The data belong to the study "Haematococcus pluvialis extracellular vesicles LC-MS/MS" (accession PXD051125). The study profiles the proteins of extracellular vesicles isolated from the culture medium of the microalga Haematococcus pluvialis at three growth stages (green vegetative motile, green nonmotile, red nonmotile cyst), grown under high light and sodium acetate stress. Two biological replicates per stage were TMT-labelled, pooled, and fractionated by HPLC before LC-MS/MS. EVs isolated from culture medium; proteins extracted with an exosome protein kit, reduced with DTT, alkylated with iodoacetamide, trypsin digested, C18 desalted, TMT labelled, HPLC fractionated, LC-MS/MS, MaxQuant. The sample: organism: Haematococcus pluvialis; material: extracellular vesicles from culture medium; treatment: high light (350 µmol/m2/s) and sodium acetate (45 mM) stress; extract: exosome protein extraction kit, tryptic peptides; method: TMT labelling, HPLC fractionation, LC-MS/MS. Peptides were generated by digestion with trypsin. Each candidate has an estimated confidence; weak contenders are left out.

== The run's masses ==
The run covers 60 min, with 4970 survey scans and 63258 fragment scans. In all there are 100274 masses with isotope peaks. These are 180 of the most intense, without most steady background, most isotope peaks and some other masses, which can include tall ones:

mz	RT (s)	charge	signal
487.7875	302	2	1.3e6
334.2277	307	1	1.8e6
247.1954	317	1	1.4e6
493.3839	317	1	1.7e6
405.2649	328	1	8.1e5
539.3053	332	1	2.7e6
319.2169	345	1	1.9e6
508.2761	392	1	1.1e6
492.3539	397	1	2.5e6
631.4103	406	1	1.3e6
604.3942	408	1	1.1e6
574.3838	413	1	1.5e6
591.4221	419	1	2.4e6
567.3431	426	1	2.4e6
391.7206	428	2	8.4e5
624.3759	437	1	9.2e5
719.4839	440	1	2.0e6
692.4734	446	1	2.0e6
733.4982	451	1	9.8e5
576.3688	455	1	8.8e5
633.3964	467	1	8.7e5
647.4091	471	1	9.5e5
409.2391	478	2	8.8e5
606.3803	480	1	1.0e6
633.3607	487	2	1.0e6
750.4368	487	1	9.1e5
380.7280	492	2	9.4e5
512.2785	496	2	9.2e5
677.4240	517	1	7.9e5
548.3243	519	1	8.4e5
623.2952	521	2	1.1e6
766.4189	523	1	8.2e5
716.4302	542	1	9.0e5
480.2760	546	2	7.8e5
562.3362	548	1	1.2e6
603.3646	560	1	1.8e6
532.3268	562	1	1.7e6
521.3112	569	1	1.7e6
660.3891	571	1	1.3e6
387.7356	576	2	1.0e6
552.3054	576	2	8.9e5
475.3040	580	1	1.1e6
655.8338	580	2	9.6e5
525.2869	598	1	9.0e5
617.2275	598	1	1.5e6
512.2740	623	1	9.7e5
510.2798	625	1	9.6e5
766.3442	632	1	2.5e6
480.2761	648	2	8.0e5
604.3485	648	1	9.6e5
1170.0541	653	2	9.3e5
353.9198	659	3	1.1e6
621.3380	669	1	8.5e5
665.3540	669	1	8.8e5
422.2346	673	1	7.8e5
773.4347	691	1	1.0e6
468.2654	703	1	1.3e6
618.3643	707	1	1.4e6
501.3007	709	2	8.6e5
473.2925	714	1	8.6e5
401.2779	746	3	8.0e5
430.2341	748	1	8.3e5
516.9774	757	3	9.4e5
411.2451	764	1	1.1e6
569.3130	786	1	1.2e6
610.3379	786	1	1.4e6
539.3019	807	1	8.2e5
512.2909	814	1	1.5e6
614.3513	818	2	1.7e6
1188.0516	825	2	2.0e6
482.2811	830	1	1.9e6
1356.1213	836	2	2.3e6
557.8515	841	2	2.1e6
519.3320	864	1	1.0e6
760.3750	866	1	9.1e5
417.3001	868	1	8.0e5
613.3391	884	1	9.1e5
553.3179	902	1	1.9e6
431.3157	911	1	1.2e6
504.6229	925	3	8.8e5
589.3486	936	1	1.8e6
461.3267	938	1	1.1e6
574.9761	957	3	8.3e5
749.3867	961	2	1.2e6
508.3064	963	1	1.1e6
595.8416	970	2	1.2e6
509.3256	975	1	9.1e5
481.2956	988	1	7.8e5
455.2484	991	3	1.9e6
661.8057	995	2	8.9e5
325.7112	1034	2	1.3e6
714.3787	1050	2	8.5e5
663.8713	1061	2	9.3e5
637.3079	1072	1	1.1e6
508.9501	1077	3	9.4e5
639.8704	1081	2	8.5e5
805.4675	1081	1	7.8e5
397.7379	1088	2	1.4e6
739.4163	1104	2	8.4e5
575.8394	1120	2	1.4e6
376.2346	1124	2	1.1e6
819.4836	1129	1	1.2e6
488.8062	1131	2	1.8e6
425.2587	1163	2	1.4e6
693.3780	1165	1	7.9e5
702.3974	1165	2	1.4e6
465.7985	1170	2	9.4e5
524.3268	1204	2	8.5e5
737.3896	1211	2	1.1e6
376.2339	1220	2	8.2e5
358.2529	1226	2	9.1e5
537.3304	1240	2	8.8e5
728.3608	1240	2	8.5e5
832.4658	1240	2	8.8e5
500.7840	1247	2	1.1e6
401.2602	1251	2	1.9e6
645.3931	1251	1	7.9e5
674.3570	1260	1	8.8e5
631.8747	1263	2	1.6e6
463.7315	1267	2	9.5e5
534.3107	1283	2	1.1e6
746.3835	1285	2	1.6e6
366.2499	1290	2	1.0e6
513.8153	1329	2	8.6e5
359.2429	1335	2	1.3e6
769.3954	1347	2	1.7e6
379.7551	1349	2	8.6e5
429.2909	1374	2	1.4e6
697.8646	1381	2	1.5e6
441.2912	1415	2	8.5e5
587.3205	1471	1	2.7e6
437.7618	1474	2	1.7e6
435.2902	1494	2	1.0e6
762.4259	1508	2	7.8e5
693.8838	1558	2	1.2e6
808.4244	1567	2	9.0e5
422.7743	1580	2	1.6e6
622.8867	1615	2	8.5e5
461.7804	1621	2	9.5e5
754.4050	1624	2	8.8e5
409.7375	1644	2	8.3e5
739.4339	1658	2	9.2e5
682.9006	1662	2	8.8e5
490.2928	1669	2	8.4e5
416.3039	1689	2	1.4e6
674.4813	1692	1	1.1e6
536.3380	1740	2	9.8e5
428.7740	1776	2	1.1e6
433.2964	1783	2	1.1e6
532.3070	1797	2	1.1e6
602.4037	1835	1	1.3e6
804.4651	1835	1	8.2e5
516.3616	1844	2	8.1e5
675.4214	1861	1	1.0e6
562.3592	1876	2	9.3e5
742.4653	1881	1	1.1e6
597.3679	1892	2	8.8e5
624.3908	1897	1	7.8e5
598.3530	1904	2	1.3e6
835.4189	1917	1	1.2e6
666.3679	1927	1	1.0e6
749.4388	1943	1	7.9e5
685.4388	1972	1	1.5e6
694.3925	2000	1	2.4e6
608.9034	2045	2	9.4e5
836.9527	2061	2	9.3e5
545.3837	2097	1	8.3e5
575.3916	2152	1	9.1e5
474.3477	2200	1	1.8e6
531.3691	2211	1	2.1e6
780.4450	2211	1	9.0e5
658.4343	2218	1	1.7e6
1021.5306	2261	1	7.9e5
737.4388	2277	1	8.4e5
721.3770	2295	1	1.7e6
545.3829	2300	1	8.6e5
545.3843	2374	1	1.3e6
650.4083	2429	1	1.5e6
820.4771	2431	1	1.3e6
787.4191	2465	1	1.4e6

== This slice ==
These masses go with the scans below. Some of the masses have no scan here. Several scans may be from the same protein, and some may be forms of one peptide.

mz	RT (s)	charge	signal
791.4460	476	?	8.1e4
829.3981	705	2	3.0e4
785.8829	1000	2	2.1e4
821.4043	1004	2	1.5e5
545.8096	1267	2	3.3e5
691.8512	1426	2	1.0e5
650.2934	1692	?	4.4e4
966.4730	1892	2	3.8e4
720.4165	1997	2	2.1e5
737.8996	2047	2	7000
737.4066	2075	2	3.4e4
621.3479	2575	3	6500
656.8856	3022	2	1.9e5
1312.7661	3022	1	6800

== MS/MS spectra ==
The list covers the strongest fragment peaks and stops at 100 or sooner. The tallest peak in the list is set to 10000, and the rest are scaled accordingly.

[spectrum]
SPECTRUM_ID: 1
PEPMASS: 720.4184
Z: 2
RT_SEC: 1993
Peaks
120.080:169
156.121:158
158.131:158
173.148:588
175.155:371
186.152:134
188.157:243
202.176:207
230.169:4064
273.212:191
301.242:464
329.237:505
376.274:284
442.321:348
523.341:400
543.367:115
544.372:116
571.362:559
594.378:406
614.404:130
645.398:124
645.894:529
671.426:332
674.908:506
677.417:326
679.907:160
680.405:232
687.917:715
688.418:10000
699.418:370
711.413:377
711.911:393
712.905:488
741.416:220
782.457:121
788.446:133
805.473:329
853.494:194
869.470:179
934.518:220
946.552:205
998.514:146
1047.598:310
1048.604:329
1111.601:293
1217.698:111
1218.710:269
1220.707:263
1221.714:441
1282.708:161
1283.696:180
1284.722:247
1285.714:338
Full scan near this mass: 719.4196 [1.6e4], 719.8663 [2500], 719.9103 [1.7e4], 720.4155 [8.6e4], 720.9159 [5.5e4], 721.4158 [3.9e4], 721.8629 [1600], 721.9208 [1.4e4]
Annotated peaks:
- 376.27: y1 +K[TMT6plex]
- 523.34: y2 +F
- 594.38: y3 +A
- 741.42: y4 +M[Oxidation]
- 869.47: y5 +Q
- 998.51: y6 +E
- 1111.60: y7 +L
- 329.24: b1 +[TMT6plex]-V
- 442.32: b2 +L
- 571.36: b3 +E
- 699.42: b4 +Q
- 677.42: y4-CH4SO
- 805.47: y5-CH4SO
- 934.52: y6-CH4SO
- 1047.60: y7-CH4SO
- 782.46: b5-CH4SO
- 853.49: b6-CH4SO
- 301.24: a1
- 543.37: a3
- 671.43: a4
- 688.42: p-CH4SO++
- 711.41: p-H2O++
- 711.91: p-NH3++
- 120.08: Imm-F
- 230.17: cleaved tag
- 1048.60: y7-CH4SO isotope
Suggested sequence: [TMT6plex]-VLEQM[Oxidation]AFK[TMT6plex] (confidence 0.99)

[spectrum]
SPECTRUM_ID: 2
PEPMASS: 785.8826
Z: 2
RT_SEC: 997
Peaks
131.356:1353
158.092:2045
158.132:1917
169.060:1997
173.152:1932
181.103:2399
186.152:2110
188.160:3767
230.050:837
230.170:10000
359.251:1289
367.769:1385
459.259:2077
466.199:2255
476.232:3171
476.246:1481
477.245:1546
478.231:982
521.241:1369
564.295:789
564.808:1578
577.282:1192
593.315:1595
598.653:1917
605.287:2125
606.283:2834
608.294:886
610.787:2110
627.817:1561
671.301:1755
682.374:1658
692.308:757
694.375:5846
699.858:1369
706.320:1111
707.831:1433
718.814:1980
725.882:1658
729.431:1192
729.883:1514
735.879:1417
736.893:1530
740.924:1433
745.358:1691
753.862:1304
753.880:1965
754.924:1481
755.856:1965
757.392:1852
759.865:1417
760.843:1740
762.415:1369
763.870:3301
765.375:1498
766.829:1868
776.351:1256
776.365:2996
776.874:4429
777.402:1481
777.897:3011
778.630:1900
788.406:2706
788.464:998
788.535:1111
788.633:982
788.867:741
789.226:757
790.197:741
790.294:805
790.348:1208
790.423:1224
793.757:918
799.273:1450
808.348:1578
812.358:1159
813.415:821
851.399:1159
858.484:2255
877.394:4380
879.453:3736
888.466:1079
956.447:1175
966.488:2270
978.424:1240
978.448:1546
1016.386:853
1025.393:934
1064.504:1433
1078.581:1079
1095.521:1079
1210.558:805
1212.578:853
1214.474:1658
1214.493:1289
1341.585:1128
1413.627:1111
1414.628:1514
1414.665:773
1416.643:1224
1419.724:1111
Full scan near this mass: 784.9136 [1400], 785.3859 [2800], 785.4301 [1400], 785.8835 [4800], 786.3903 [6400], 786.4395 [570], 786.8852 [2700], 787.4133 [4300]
Annotated peaks:
- 694.38: y4
- 879.45: y6 +NA
- 966.49: y7 +S
- 1095.52: y8 +E
- 1210.56: y9 +D
- 476.23: b2 +[TMT6plex]-MD
- 605.29: b3 +E
- 692.31: b4 +S
- 877.39: b6 +NA
- 978.45: b7 +T
- 359.25: y1-NH3
- 577.28: a3
- 776.87: p-H2O++
- 230.17: cleaved tag
Suggested sequence: [TMT6plex]-MDESNATC[Carbamidomethyl]GK[TMT6plex] (confidence 0.99)

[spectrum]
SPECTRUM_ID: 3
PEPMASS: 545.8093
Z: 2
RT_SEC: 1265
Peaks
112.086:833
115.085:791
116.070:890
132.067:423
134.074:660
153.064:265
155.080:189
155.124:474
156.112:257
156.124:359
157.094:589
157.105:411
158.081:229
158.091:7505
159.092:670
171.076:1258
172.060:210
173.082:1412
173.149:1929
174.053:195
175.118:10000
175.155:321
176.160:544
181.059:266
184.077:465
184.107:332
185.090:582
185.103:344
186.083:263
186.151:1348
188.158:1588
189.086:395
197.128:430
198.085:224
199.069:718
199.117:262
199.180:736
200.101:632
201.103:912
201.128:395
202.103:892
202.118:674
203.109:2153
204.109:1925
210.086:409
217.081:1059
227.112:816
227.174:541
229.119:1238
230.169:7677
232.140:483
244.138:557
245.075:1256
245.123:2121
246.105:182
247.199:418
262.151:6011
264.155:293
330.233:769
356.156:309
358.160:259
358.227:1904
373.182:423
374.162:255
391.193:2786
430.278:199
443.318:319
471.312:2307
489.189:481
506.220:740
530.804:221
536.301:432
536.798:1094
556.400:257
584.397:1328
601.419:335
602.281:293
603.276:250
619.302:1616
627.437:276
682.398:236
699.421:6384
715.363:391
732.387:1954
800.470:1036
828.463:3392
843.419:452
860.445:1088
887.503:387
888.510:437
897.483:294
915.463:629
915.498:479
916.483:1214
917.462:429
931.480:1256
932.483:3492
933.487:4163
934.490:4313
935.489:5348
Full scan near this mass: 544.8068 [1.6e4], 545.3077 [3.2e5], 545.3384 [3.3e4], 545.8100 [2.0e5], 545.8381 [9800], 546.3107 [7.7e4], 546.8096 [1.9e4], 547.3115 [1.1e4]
Annotated peaks:
- 175.12: y1 +R
- 262.15: y2 +S
- 391.19: y3 +E
- 506.22: y4 +D
- 619.30: y5 +L
- 732.39: y6 +L
- 358.23: b1 +[TMT6plex]-Q
- 471.31: b2 +L
- 584.40: b3 +L
- 699.42: b4 +D
- 828.46: b5 +E
- 915.50: b6 +S
- 158.09: y1-NH3
- 244.14: y2-H2O
- 245.12: y2-NH3
- 373.18: y3-H2O
- 374.16: y3-NH3
- 489.19: y4-NH3
- 602.28: y5-NH3
- 715.36: y6-NH3
- 682.40: b4-NH3
- 897.48: b6-H2O
- 330.23: a1
- 443.32: a2
- 556.40: a3
- 800.47: a5
- 887.50: a6
- 536.30: p-H2O++
- 536.80: p-NH3++
- 189.09: internal ES-CO
- 199.18: internal LL-CO
- 217.08: internal ES
- 227.17: internal LL
- 229.12: internal LD
- 245.08: internal DE
- 358.16: internal LDE
- 112.09: Imm-R-NH3
- 230.17: cleaved tag
- 888.51: a6 isotope
Suggested sequence: [TMT6plex]-QLLDESR isolated at M+1 (confidence 0.99)

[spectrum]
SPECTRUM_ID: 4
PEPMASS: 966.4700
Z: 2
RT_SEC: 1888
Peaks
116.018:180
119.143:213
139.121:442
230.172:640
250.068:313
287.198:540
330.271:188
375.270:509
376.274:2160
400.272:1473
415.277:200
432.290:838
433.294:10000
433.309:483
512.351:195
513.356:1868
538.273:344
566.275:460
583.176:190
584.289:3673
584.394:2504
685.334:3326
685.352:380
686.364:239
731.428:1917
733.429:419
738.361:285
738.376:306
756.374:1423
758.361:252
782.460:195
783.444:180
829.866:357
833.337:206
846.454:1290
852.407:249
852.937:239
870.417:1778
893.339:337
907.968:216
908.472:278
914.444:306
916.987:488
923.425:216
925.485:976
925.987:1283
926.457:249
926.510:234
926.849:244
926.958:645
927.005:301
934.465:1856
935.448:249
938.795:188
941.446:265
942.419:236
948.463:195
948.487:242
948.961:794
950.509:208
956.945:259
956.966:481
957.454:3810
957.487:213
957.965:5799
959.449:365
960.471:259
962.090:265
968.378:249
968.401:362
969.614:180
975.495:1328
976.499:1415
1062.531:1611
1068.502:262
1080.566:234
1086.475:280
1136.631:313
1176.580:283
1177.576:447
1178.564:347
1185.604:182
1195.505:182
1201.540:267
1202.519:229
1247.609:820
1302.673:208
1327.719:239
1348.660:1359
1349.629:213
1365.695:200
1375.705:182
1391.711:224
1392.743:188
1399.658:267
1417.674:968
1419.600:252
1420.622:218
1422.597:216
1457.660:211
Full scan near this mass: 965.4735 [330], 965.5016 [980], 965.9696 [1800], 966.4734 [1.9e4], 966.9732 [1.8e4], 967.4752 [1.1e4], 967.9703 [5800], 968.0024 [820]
Annotated peaks:
- 376.27: y1 +K[TMT6plex]
- 433.29: y2 +G
- 584.29: y3 +C[Trioxidation]
- 685.33: y4 +T
- 756.37: y5 +A
- 870.42: y6 +N
- 957.45: y7 +S
- 1086.48: y8 +E
- 1419.60: y11 +AM[Oxidation]D
- 400.27: b2 +[TMT6plex]-GI
- 513.36: b3 +L
- 584.39: b4 +A
- 731.43: b5 +M[Oxidation]
- 846.45: b6 +D
- 975.50: b7 +E
- 1062.53: b8 +S
- 1176.58: b9 +N
- 1247.61: b10 +A
- 1348.66: b11 +T
- 566.28: y3-H2O
- 738.36: y5-H2O
- 852.41: y6-H2O
- 782.46: b6-CH4SO
- 957.97: p-NH3++
- 976.50: b7 isotope
Suggested sequence: [TMT6plex]-GILAM[Oxidation]DESNATC[Trioxidation]GK[TMT6plex] (confidence 0.90)

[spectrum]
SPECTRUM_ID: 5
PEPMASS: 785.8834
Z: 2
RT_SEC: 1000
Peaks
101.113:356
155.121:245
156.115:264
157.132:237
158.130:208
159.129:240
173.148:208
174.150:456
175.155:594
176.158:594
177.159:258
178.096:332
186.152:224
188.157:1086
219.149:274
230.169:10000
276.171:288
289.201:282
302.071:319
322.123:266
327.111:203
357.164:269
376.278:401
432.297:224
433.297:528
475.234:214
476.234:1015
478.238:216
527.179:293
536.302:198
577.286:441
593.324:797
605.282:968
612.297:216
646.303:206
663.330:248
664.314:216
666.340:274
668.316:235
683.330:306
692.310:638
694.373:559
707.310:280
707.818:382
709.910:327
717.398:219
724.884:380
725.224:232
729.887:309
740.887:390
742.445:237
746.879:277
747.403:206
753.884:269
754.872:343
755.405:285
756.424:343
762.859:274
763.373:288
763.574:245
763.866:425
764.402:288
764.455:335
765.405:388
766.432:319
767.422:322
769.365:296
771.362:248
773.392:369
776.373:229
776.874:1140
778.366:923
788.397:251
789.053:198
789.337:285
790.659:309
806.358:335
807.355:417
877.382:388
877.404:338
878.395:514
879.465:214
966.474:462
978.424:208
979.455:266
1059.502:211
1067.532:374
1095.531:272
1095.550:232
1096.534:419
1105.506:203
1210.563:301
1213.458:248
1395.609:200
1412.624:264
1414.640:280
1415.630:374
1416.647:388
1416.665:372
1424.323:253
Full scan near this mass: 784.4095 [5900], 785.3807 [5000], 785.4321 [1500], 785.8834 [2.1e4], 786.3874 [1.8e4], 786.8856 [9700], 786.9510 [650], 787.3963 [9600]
Same precursor as scan 2 and at about the same time. The peaks in common include that scan's b3, b4, b6, y4, y6, y7, y8 and y9.
Annotated peaks:
- 376.28: y1 +K[TMT6plex]
- 433.30: y2 +G
- 593.32: y3 +C[Carbamidomethyl]
- 694.37: y4 +T
- 765.41: y5 +A
- 879.47: y6 +N
- 966.47: y7 +S
- 1095.53: y8 +E
- 1210.56: y9 +D
- 476.23: b2 +[TMT6plex]-MD
- 605.28: b3 +E
- 692.31: b4 +S
- 806.36: b5 +N
- 877.38: b6 +A
- 978.42: b7 +T
- 747.40: y5-H2O
- 475.23: y7-NH3++
- 789.34: b5-NH3
- 577.29: a3
- 664.31: a4
- 776.87: p-H2O++
- 230.17: cleaved tag
Suggested sequence: [TMT6plex]-MDESNATC[Carbamidomethyl]GK[TMT6plex] (confidence 0.99)

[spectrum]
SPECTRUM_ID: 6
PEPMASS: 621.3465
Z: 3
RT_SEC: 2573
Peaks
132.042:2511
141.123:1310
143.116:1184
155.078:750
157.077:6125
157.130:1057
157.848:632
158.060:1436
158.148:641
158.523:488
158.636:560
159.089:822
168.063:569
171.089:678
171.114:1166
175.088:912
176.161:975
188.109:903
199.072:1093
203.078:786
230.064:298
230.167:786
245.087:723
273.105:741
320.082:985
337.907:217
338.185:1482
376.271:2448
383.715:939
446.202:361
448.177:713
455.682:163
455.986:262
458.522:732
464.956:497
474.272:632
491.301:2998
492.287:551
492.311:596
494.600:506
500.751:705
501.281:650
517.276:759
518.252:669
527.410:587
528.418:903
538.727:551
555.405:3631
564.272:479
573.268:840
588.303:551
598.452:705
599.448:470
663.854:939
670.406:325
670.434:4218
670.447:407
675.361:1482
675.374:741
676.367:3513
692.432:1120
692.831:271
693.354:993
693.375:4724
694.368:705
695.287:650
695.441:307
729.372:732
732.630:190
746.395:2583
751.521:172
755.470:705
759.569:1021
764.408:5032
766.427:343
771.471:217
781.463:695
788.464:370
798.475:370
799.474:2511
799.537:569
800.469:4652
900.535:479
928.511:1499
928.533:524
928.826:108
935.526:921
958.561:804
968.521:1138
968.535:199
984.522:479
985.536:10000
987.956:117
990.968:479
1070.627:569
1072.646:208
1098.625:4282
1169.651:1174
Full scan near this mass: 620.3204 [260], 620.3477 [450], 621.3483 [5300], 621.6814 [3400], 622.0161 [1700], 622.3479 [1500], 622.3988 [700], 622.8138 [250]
Annotated peaks: none
Suggested sequence: none found

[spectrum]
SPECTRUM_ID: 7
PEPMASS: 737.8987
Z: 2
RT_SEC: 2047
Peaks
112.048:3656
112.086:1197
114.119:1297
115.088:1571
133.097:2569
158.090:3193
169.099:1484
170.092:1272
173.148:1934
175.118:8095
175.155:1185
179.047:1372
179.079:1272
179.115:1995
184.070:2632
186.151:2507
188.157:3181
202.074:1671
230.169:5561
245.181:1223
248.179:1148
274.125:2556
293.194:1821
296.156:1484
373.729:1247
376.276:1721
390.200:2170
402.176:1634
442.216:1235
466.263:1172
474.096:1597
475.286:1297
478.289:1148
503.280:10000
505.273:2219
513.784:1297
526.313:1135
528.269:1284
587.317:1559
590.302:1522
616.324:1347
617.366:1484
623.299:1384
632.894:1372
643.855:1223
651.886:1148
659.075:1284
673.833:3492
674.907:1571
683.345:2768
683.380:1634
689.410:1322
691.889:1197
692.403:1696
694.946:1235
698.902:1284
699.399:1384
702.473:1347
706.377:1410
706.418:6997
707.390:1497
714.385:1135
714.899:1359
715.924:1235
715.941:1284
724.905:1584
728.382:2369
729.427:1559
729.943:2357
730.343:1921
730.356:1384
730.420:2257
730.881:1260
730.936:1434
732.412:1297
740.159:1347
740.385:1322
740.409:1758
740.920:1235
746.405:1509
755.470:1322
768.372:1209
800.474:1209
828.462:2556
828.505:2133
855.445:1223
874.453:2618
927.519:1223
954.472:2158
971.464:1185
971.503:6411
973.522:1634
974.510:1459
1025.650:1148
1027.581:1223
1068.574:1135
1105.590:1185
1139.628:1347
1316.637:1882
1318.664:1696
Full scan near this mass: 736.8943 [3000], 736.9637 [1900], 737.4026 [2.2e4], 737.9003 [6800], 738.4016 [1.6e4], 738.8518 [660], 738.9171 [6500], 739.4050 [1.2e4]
Annotated peaks:
- 175.12: y1 +R
- 590.30: y5
- 746.41: y7 +VG
- 874.45: y8 +Q
- 971.50: y9 +P
- 390.20: b1 +[TMT6plex]-C[Carbamidomethyl]
- 503.28: b2 +L
- 728.38: b4 +PQ
- 1139.63: b9
- 158.09: y1-NH3
- 954.47: y9-NH3
- 475.29: a2
- 112.09: Imm-R-NH3
- 230.17: cleaved tag
Suggested sequence: [TMT6plex]-C[Carbamidomethyl]LPQVGAALC[Carbamidomethyl]R isolated at M+1 (confidence 0.99)

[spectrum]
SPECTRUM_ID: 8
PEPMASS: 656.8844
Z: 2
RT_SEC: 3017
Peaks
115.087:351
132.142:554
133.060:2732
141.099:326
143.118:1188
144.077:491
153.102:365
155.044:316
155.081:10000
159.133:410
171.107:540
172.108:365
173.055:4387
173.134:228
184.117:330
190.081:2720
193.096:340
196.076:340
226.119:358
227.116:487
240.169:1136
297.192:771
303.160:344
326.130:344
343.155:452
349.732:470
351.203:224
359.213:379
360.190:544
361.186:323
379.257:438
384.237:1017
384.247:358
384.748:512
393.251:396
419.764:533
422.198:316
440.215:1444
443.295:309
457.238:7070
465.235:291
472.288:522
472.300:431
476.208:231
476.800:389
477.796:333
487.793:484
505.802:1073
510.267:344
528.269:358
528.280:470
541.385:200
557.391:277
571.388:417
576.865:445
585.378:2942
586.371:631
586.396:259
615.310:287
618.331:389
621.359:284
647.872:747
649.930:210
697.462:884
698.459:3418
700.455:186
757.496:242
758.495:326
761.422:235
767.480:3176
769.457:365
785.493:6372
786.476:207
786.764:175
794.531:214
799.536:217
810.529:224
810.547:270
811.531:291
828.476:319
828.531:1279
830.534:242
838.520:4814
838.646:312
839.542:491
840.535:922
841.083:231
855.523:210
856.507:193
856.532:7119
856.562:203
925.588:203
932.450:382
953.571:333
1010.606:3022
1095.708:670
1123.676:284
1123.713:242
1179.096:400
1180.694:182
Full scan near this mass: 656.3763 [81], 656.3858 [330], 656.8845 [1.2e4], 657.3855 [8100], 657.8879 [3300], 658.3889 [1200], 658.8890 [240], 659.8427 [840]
Annotated peaks:
- 133.06: y1 +N
- 190.08: y2 +G
- 303.16: y3 +L
- 360.19: y4 +G
- 457.24: y5 +P
- 528.28: y6 +A
- 615.31: y7 +S
- 359.21: b1 +[TMT6plex]-E
- 472.30: b2 +L
- 585.38: b3 +L
- 698.46: b4 +L
- 785.49: b5 +S
- 856.53: b6 +A
- 953.57: b7 +P
- 1010.61: b8 +G
- 1123.68: b9 +L
- 1180.69: b10 +G
- 173.06: y2-NH3
- 343.16: y4-NH3
- 440.22: y5-NH3
- 767.48: b5-H2O
- 838.52: b6-H2O
- 557.39: a3
- 757.50: a5
- 828.53: a6
- 925.59: a7
- 647.87: p-H2O++
- 155.08: internal PG
- 226.12: internal APG
Suggested sequence: [TMT6plex]-ELLLSAPGLGN (confidence 0.99)

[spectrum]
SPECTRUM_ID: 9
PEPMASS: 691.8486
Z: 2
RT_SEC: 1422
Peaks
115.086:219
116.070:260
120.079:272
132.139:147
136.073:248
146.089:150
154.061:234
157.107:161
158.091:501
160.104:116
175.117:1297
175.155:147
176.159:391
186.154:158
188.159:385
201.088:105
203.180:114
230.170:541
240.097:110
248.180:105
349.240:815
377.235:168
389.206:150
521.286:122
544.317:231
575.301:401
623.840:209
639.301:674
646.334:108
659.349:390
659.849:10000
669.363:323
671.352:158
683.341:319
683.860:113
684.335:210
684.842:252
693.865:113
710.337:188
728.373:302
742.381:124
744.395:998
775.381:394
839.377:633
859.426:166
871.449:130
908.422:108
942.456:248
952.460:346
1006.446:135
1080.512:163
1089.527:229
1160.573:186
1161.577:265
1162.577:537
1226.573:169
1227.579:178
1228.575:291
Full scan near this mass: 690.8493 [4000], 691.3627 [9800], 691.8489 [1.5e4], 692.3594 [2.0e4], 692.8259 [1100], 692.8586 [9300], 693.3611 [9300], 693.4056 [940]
Annotated peaks:
- 175.12: y1 +R
- 544.32: y4 +LQQ
- 744.40: y6 +AE
- 859.43: y7 +D
- 1006.45: y8 +M[Oxidation]
- 377.24: b1 +[TMT6plex]-F
- 639.30: b3 +M[Oxidation]D
- 710.34: b4 +A
- 839.38: b5 +E
- 952.46: b6 +L
- 1080.51: b7 +Q
- 157.11: y1-H2O
- 158.09: y1-NH3
- 942.46: y8-CH4SO
- 575.30: b3-CH4SO
- 646.33: b4-CH4SO
- 775.38: b5-CH4SO
- 349.24: a1
- 659.85: p-CH4SO++
- 683.34: p-NH3++
- 120.08: Imm-F
- 230.17: cleaved tag
Suggested sequence: [TMT6plex]-FM[Oxidation]DAELQQR (confidence 0.99)

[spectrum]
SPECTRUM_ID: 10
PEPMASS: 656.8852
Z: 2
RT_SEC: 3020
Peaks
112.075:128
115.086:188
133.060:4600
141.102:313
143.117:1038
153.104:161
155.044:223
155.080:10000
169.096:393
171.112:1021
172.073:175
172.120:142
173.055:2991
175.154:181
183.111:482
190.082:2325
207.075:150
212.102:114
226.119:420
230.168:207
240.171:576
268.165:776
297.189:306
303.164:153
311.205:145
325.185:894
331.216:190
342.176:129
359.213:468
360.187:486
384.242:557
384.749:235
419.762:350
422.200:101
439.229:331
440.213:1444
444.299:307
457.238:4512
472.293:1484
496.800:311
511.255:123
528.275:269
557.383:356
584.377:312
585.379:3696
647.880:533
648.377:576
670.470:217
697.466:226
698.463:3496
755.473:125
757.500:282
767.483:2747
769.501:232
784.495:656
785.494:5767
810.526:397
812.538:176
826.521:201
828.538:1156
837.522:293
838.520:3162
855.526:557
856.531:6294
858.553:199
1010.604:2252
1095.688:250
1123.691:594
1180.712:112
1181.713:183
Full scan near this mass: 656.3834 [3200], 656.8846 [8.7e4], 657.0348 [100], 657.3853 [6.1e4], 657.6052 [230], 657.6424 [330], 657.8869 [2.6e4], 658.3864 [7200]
The same precursor as scan 8 and at about the same time. The peaks in common include that scan's b9, b10, y1, y2, y3, y4, y5 and y6.
Annotated peaks:
- 133.06: y1 +N
- 190.08: y2 +G
- 303.16: y3 +L
- 360.19: y4 +G
- 457.24: y5 +P
- 528.28: y6 +A
- 359.21: b1 +[TMT6plex]-E
- 472.29: b2 +L
- 585.38: b3 +L
- 698.46: b4 +L
- 785.49: b5 +S
- 856.53: b6 +A
- 1010.60: b8 +PG
- 1123.69: b9 +L
- 1180.71: b10 +G
- 173.06: y2-NH3
- 342.18: y4-H2O
- 440.21: y5-NH3
- 511.26: y6-NH3
- 767.48: b5-H2O
- 838.52: b6-H2O
- 331.22: a1
- 444.30: a2
- 557.38: a3
- 670.47: a4
- 757.50: a5
- 828.54: a6
- 1095.69: a9
- 647.88: p-H2O++
- 648.38: p-NH3++
- 141.10: internal AP-CO
- 143.12: internal GL-CO
- 155.08: internal PG
- 169.10: internal AP
- 171.11: internal GL
- 226.12: internal APG
- 268.17: internal PGL
- 325.19: internal PGLG
- 230.17: cleaved tag
Suggested sequence: [TMT6plex]-ELLLSAPGLGN (confidence 0.99)

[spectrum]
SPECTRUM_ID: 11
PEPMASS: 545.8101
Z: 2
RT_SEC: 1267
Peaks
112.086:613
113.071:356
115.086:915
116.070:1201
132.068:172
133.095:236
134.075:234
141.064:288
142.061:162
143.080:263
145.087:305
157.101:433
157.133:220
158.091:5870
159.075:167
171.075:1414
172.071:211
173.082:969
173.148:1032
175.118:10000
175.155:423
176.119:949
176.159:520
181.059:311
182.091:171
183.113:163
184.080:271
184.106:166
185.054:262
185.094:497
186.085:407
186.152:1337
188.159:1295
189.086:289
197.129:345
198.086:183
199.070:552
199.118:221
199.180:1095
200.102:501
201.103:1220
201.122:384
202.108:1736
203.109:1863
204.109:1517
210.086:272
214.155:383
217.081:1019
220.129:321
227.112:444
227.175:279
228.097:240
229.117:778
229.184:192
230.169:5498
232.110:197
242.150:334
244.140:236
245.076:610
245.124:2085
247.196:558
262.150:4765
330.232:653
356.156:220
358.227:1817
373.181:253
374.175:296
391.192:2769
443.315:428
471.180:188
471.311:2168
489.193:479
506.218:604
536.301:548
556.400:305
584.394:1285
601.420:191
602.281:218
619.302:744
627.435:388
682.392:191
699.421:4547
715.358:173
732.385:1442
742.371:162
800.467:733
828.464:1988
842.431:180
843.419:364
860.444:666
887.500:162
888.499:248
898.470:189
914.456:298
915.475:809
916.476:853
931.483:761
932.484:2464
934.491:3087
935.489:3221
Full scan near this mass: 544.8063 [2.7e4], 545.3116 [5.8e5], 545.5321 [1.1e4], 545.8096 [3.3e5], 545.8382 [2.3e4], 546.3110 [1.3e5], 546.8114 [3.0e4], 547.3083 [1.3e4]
Annotated peaks:
- 175.12: y1 +R
- 262.15: y2 +S
- 391.19: y3 +E
- 506.22: y4 +D
- 619.30: y5 +L
- 732.39: y6 +L
- 358.23: b1 +[TMT6plex]-Q
- 471.31: b2 +L
- 584.39: b3 +L
- 699.42: b4 +D
- 828.46: b5 +E
- 158.09: y1-NH3
- 244.14: y2-H2O
- 245.12: y2-NH3
- 373.18: y3-H2O
- 489.19: y4-NH3
- 602.28: y5-NH3
- 715.36: y6-NH3
- 682.39: b4-NH3
- 898.47: b6-NH3
- 330.23: a1
- 443.32: a2
- 556.40: a3
- 800.47: a5
- 536.30: p-H2O++
- 189.09: internal ES-CO
- 199.07: internal ES-H2O
- 199.18: internal LL-CO
- 201.12: internal LD-CO
- 217.08: internal ES
- 227.18: internal LL
- 229.12: internal LD
- 245.08: internal DE
- 112.09: Imm-R-NH3
- 230.17: cleaved tag
Suggested sequence: [TMT6plex]-QLLDESR isolated at M+1 (confidence 0.99)

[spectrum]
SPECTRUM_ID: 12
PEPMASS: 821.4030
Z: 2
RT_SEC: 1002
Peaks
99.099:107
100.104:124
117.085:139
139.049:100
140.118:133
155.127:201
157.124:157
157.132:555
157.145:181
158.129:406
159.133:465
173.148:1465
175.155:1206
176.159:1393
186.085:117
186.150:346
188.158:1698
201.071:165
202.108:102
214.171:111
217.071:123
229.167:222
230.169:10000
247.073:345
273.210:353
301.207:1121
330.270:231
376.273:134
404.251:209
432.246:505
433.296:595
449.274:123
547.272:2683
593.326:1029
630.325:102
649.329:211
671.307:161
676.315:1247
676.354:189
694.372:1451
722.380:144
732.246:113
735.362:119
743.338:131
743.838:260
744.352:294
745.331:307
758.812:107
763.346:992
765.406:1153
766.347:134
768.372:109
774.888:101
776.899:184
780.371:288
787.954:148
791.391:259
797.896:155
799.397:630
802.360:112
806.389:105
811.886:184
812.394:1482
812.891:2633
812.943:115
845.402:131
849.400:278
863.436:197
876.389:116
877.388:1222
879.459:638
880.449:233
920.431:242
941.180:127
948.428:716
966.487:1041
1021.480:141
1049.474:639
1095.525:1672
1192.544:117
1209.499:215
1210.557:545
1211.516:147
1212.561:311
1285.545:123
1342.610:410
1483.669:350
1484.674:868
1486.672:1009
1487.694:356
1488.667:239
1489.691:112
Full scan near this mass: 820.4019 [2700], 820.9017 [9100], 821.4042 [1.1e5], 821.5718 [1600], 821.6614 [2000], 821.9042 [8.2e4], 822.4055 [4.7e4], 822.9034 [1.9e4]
Relative to scan 5, the neutral mass is about 71.04 Da heavier. Shared peaks include scan 5's y2, y3, y4, y5, y6, y7, y8 and y9. Shifted by that mass: scan 5's b2 to 547.27 (b3 here), b3 to 676.32 (b4 here), b4 to 763.35 (b5 here), b5 to 877.39 (b6 here), b6 to 948.43 (b7 here).
Annotated peaks:
- 376.27: y1 +K[TMT6plex]
- 433.30: y2 +G
- 593.33: y3 +C[Carbamidomethyl]
- 694.37: y4 +T
- 765.41: y5 +A
- 879.46: y6 +N
- 966.49: y7 +S
- 1095.53: y8 +E
- 1210.56: y9 +D
- 671.31: y10++ +M
- 301.21: b1 +[TMT6plex]-A
- 432.25: b2 +M
- 547.27: b3 +D
- 676.32: b4 +E
- 763.35: b5 +S
- 877.39: b6 +N
- 948.43: b7 +A
- 1049.47: b8 +T
- 1209.50: b9 +C[Carbamidomethyl]
- 676.35: y4-H2O
- 1192.54: y9-H2O
- 745.33: b5-H2O
- 273.21: a1
- 404.25: a2
- 849.40: a6
- 920.43: a7
- 1021.48: a8
- 812.39: p-H2O++
- 812.89: p-NH3++
- 186.09: internal NA
- 247.07: internal MD
- 230.17: cleaved tag
Suggested sequence: [TMT6plex]-AMDESNATC[Carbamidomethyl]GK[TMT6plex] (confidence 0.99)

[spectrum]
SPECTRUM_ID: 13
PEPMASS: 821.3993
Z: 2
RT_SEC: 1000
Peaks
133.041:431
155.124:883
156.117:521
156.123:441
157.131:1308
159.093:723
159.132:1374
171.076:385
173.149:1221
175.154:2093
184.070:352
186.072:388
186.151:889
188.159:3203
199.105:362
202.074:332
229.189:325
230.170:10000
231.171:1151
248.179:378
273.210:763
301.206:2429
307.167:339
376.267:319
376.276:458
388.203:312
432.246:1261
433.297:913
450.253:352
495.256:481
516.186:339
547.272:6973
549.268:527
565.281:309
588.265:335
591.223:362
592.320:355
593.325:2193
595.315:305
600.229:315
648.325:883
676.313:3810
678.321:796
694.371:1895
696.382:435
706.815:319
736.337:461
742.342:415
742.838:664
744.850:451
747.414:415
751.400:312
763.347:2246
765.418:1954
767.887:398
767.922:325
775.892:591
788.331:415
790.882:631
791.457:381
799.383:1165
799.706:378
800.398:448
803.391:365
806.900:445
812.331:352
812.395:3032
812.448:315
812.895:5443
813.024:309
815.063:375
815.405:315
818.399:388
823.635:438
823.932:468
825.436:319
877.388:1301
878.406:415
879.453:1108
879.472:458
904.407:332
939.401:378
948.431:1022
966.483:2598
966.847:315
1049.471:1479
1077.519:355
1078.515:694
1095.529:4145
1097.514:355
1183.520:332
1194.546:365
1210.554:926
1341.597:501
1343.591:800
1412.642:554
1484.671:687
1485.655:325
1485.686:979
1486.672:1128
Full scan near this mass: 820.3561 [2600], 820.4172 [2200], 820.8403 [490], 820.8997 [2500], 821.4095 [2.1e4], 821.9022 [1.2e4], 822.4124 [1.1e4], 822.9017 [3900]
The same precursor as scan 12 and at about the same time. Shared peaks include scan 12's y2, y3, y4, y5, y6, y7, y8 and y9.
Annotated peaks:
- 376.28: y1 +K[TMT6plex]
- 433.30: y2 +G
- 593.33: y3 +C[Carbamidomethyl]
- 694.37: y4 +T
- 765.42: y5 +A
- 879.45: y6 +N
- 966.48: y7 +S
- 1095.53: y8 +E
- 1210.55: y9 +D
- 1341.60: y10 +M
- 301.21: b1 +[TMT6plex]-A
- 432.25: b2 +M
- 547.27: b3 +D
- 676.31: b4 +E
- 763.35: b5 +S
- 877.39: b6 +N
- 948.43: b7 +A
- 1049.47: b8 +T
- 1077.52: y8-H2O
- 273.21: a1
- 648.33: a4
- 812.40: p-H2O++
- 812.90: p-NH3++
- 133.04: Imm-C(cam)
- 230.17: cleaved tag
- 231.17: cleaved tag isotope
Suggested sequence: [TMT6plex]-AMDESNATC[Carbamidomethyl]GK[TMT6plex] (confidence 0.99)

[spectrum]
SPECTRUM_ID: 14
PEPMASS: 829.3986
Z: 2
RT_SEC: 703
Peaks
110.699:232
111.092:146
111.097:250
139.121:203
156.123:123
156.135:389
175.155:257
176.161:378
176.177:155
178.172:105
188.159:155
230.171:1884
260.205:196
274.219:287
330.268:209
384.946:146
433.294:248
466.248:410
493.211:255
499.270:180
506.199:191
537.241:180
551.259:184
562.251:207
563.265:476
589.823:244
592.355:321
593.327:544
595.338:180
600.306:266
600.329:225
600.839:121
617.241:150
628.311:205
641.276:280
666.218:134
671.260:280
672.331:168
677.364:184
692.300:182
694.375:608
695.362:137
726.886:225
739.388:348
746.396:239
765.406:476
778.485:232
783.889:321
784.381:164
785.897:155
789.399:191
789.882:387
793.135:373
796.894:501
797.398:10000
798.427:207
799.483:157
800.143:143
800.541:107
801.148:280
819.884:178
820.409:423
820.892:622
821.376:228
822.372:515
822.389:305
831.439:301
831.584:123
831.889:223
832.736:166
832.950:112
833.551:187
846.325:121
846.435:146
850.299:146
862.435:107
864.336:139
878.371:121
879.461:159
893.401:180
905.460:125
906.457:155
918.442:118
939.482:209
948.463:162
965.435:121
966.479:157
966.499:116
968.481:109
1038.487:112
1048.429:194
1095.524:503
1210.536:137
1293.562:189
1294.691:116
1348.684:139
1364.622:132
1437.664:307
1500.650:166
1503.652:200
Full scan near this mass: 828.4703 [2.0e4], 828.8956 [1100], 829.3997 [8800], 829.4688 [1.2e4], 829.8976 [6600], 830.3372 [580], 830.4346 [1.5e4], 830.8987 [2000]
Against scan 12, this peptide measures about 15.99 Da heavier. The peaks in common include that scan's y2, y3, y4, y5, y6, y7, y8 and y9. Moved by the same mass: that scan's b3 to 563.27, b4 to 692.30.
Annotated peaks:
- 433.29: y2 +GK[TMT6plex]
- 593.33: y3 +C[Carbamidomethyl]
- 694.38: y4 +T
- 765.41: y5 +A
- 879.46: y6 +N
- 966.48: y7 +S
- 1095.52: y8 +E
- 1210.54: y9 +D
- 563.27: b3 +[TMT6plex]-AM[Oxidation]D
- 692.30: b4 +E
- 893.40: b6 +SN
- 862.44: y6-NH3
- 948.46: y7-H2O
- 499.27: b3-CH4SO
- 628.31: b4-CH4SO
- 1048.43: b8-NH3
- 797.40: p-CH4SO++
- 820.41: p-H2O++
- 820.89: p-NH3++
Suggested sequence: [TMT6plex]-AM[Oxidation]DESNATC[Carbamidomethyl]GK[TMT6plex] (confidence 0.99)

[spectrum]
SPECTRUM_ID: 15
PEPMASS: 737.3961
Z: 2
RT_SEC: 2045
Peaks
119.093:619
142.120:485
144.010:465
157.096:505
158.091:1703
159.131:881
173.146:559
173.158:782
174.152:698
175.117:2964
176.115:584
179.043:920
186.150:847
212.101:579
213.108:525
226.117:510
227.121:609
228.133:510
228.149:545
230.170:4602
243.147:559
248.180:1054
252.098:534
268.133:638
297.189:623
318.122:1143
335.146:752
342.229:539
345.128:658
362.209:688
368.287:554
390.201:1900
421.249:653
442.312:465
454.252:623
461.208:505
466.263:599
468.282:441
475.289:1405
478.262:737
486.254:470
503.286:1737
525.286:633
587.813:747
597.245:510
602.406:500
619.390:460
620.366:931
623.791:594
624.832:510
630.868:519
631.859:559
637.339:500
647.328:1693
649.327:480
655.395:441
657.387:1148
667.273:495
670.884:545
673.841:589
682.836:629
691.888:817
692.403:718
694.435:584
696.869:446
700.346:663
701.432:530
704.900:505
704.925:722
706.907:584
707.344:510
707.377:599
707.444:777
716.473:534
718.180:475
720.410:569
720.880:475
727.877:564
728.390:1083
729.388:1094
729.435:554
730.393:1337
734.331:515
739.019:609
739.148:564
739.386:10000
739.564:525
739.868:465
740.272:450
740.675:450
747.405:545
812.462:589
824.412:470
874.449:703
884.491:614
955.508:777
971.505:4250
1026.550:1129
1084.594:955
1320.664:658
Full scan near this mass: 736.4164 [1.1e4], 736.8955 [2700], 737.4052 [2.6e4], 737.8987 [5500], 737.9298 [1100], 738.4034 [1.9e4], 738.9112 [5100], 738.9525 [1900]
Annotated peaks:
- 175.12: y1 +R
- 335.15: y2 +C[Carbamidomethyl]
- 647.33: y6
- 874.45: y8 +QV
- 971.51: y9 +P
- 486.25: y9++
- 1084.59: y10 +L
- 390.20: b1 +[TMT6plex]-C[Carbamidomethyl]
- 503.29: b2 +L
- 728.39: b4 +PQ
- 884.49: b6 +VG
- 955.51: b7 +A
- 1026.55: b8 +A
- 158.09: y1-NH3
- 318.12: y2-NH3
- 362.21: a1
- 475.29: a2
- 228.13: internal VGA
- 230.17: cleaved tag
Suggested sequence: [TMT6plex]-C[Carbamidomethyl]LPQVGAALC[Carbamidomethyl]R (confidence 0.99)

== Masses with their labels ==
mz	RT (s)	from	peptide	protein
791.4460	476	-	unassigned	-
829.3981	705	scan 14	[TMT6plex]-AM[Oxidation]DESNATC[Carbamidomethyl]GK[TMT6plex]	fructose-bisphosphate aldolase (A0A6A0AJL3)
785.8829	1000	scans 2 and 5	[TMT6plex]-MDESNATC[Carbamidomethyl]GK[TMT6plex]	fructose-bisphosphate aldolase (A0A6A0AJL3)
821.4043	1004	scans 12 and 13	[TMT6plex]-AMDESNATC[Carbamidomethyl]GK[TMT6plex]	fructose-bisphosphate aldolase (A0A6A0AJL3)
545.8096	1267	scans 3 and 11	[TMT6plex]-QLLDESR isolated at M+1	MPPA2 protein (A0A699YG22)
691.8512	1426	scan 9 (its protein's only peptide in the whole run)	[TMT6plex]-FM[Oxidation]DAELQQR	Alpha_adaptinC2 domain-containing protein (A0A6A0ALH6) (rests on one peptide)
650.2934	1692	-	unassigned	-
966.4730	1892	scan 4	[TMT6plex]-GILAM[Oxidation]DESNATC[Trioxidation]GK[TMT6plex]	fructose-bisphosphate aldolase (A0A6A0AJL3)
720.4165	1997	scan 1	[TMT6plex]-VLEQM[Oxidation]AFK[TMT6plex]	MPPA2 protein (A0A699YG22)
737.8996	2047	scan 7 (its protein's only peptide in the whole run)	[TMT6plex]-C[Carbamidomethyl]LPQVGAALC[Carbamidomethyl]R isolated at M+1	Uncharacterized protein (A0A699Z4C4) (rests on one peptide)
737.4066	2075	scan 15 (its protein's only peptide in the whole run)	[TMT6plex]-C[Carbamidomethyl]LPQVGAALC[Carbamidomethyl]R	Uncharacterized protein (A0A699Z4C4) (rests on one peptide)
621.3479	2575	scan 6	unassigned	-
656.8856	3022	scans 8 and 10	[TMT6plex]-ELLLSAPGLGN	fructose-bisphosphate aldolase (A0A6A0AJL3)
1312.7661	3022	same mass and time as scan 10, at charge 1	[TMT6plex]-ELLLSAPGLGN	fructose-bisphosphate aldolase (A0A6A0AJL3)

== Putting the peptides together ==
- Scans 1, 3 and 11: 2 peptides of MPPA2 protein (HaLaN_01507, A0A699YG22, Haematococcus lacustris). These scans cover residues 152-159 and 365-371 of its 521 residues.
- Scans 2, 4, 5, 8, 10, 12, 13 and 14: 4 peptides of fructose-bisphosphate aldolase (HaLaN_32453, A0A6A0AJL3, Haematococcus lacustris). These scans cover residues 46-59 and 78-88 of its 121 residues.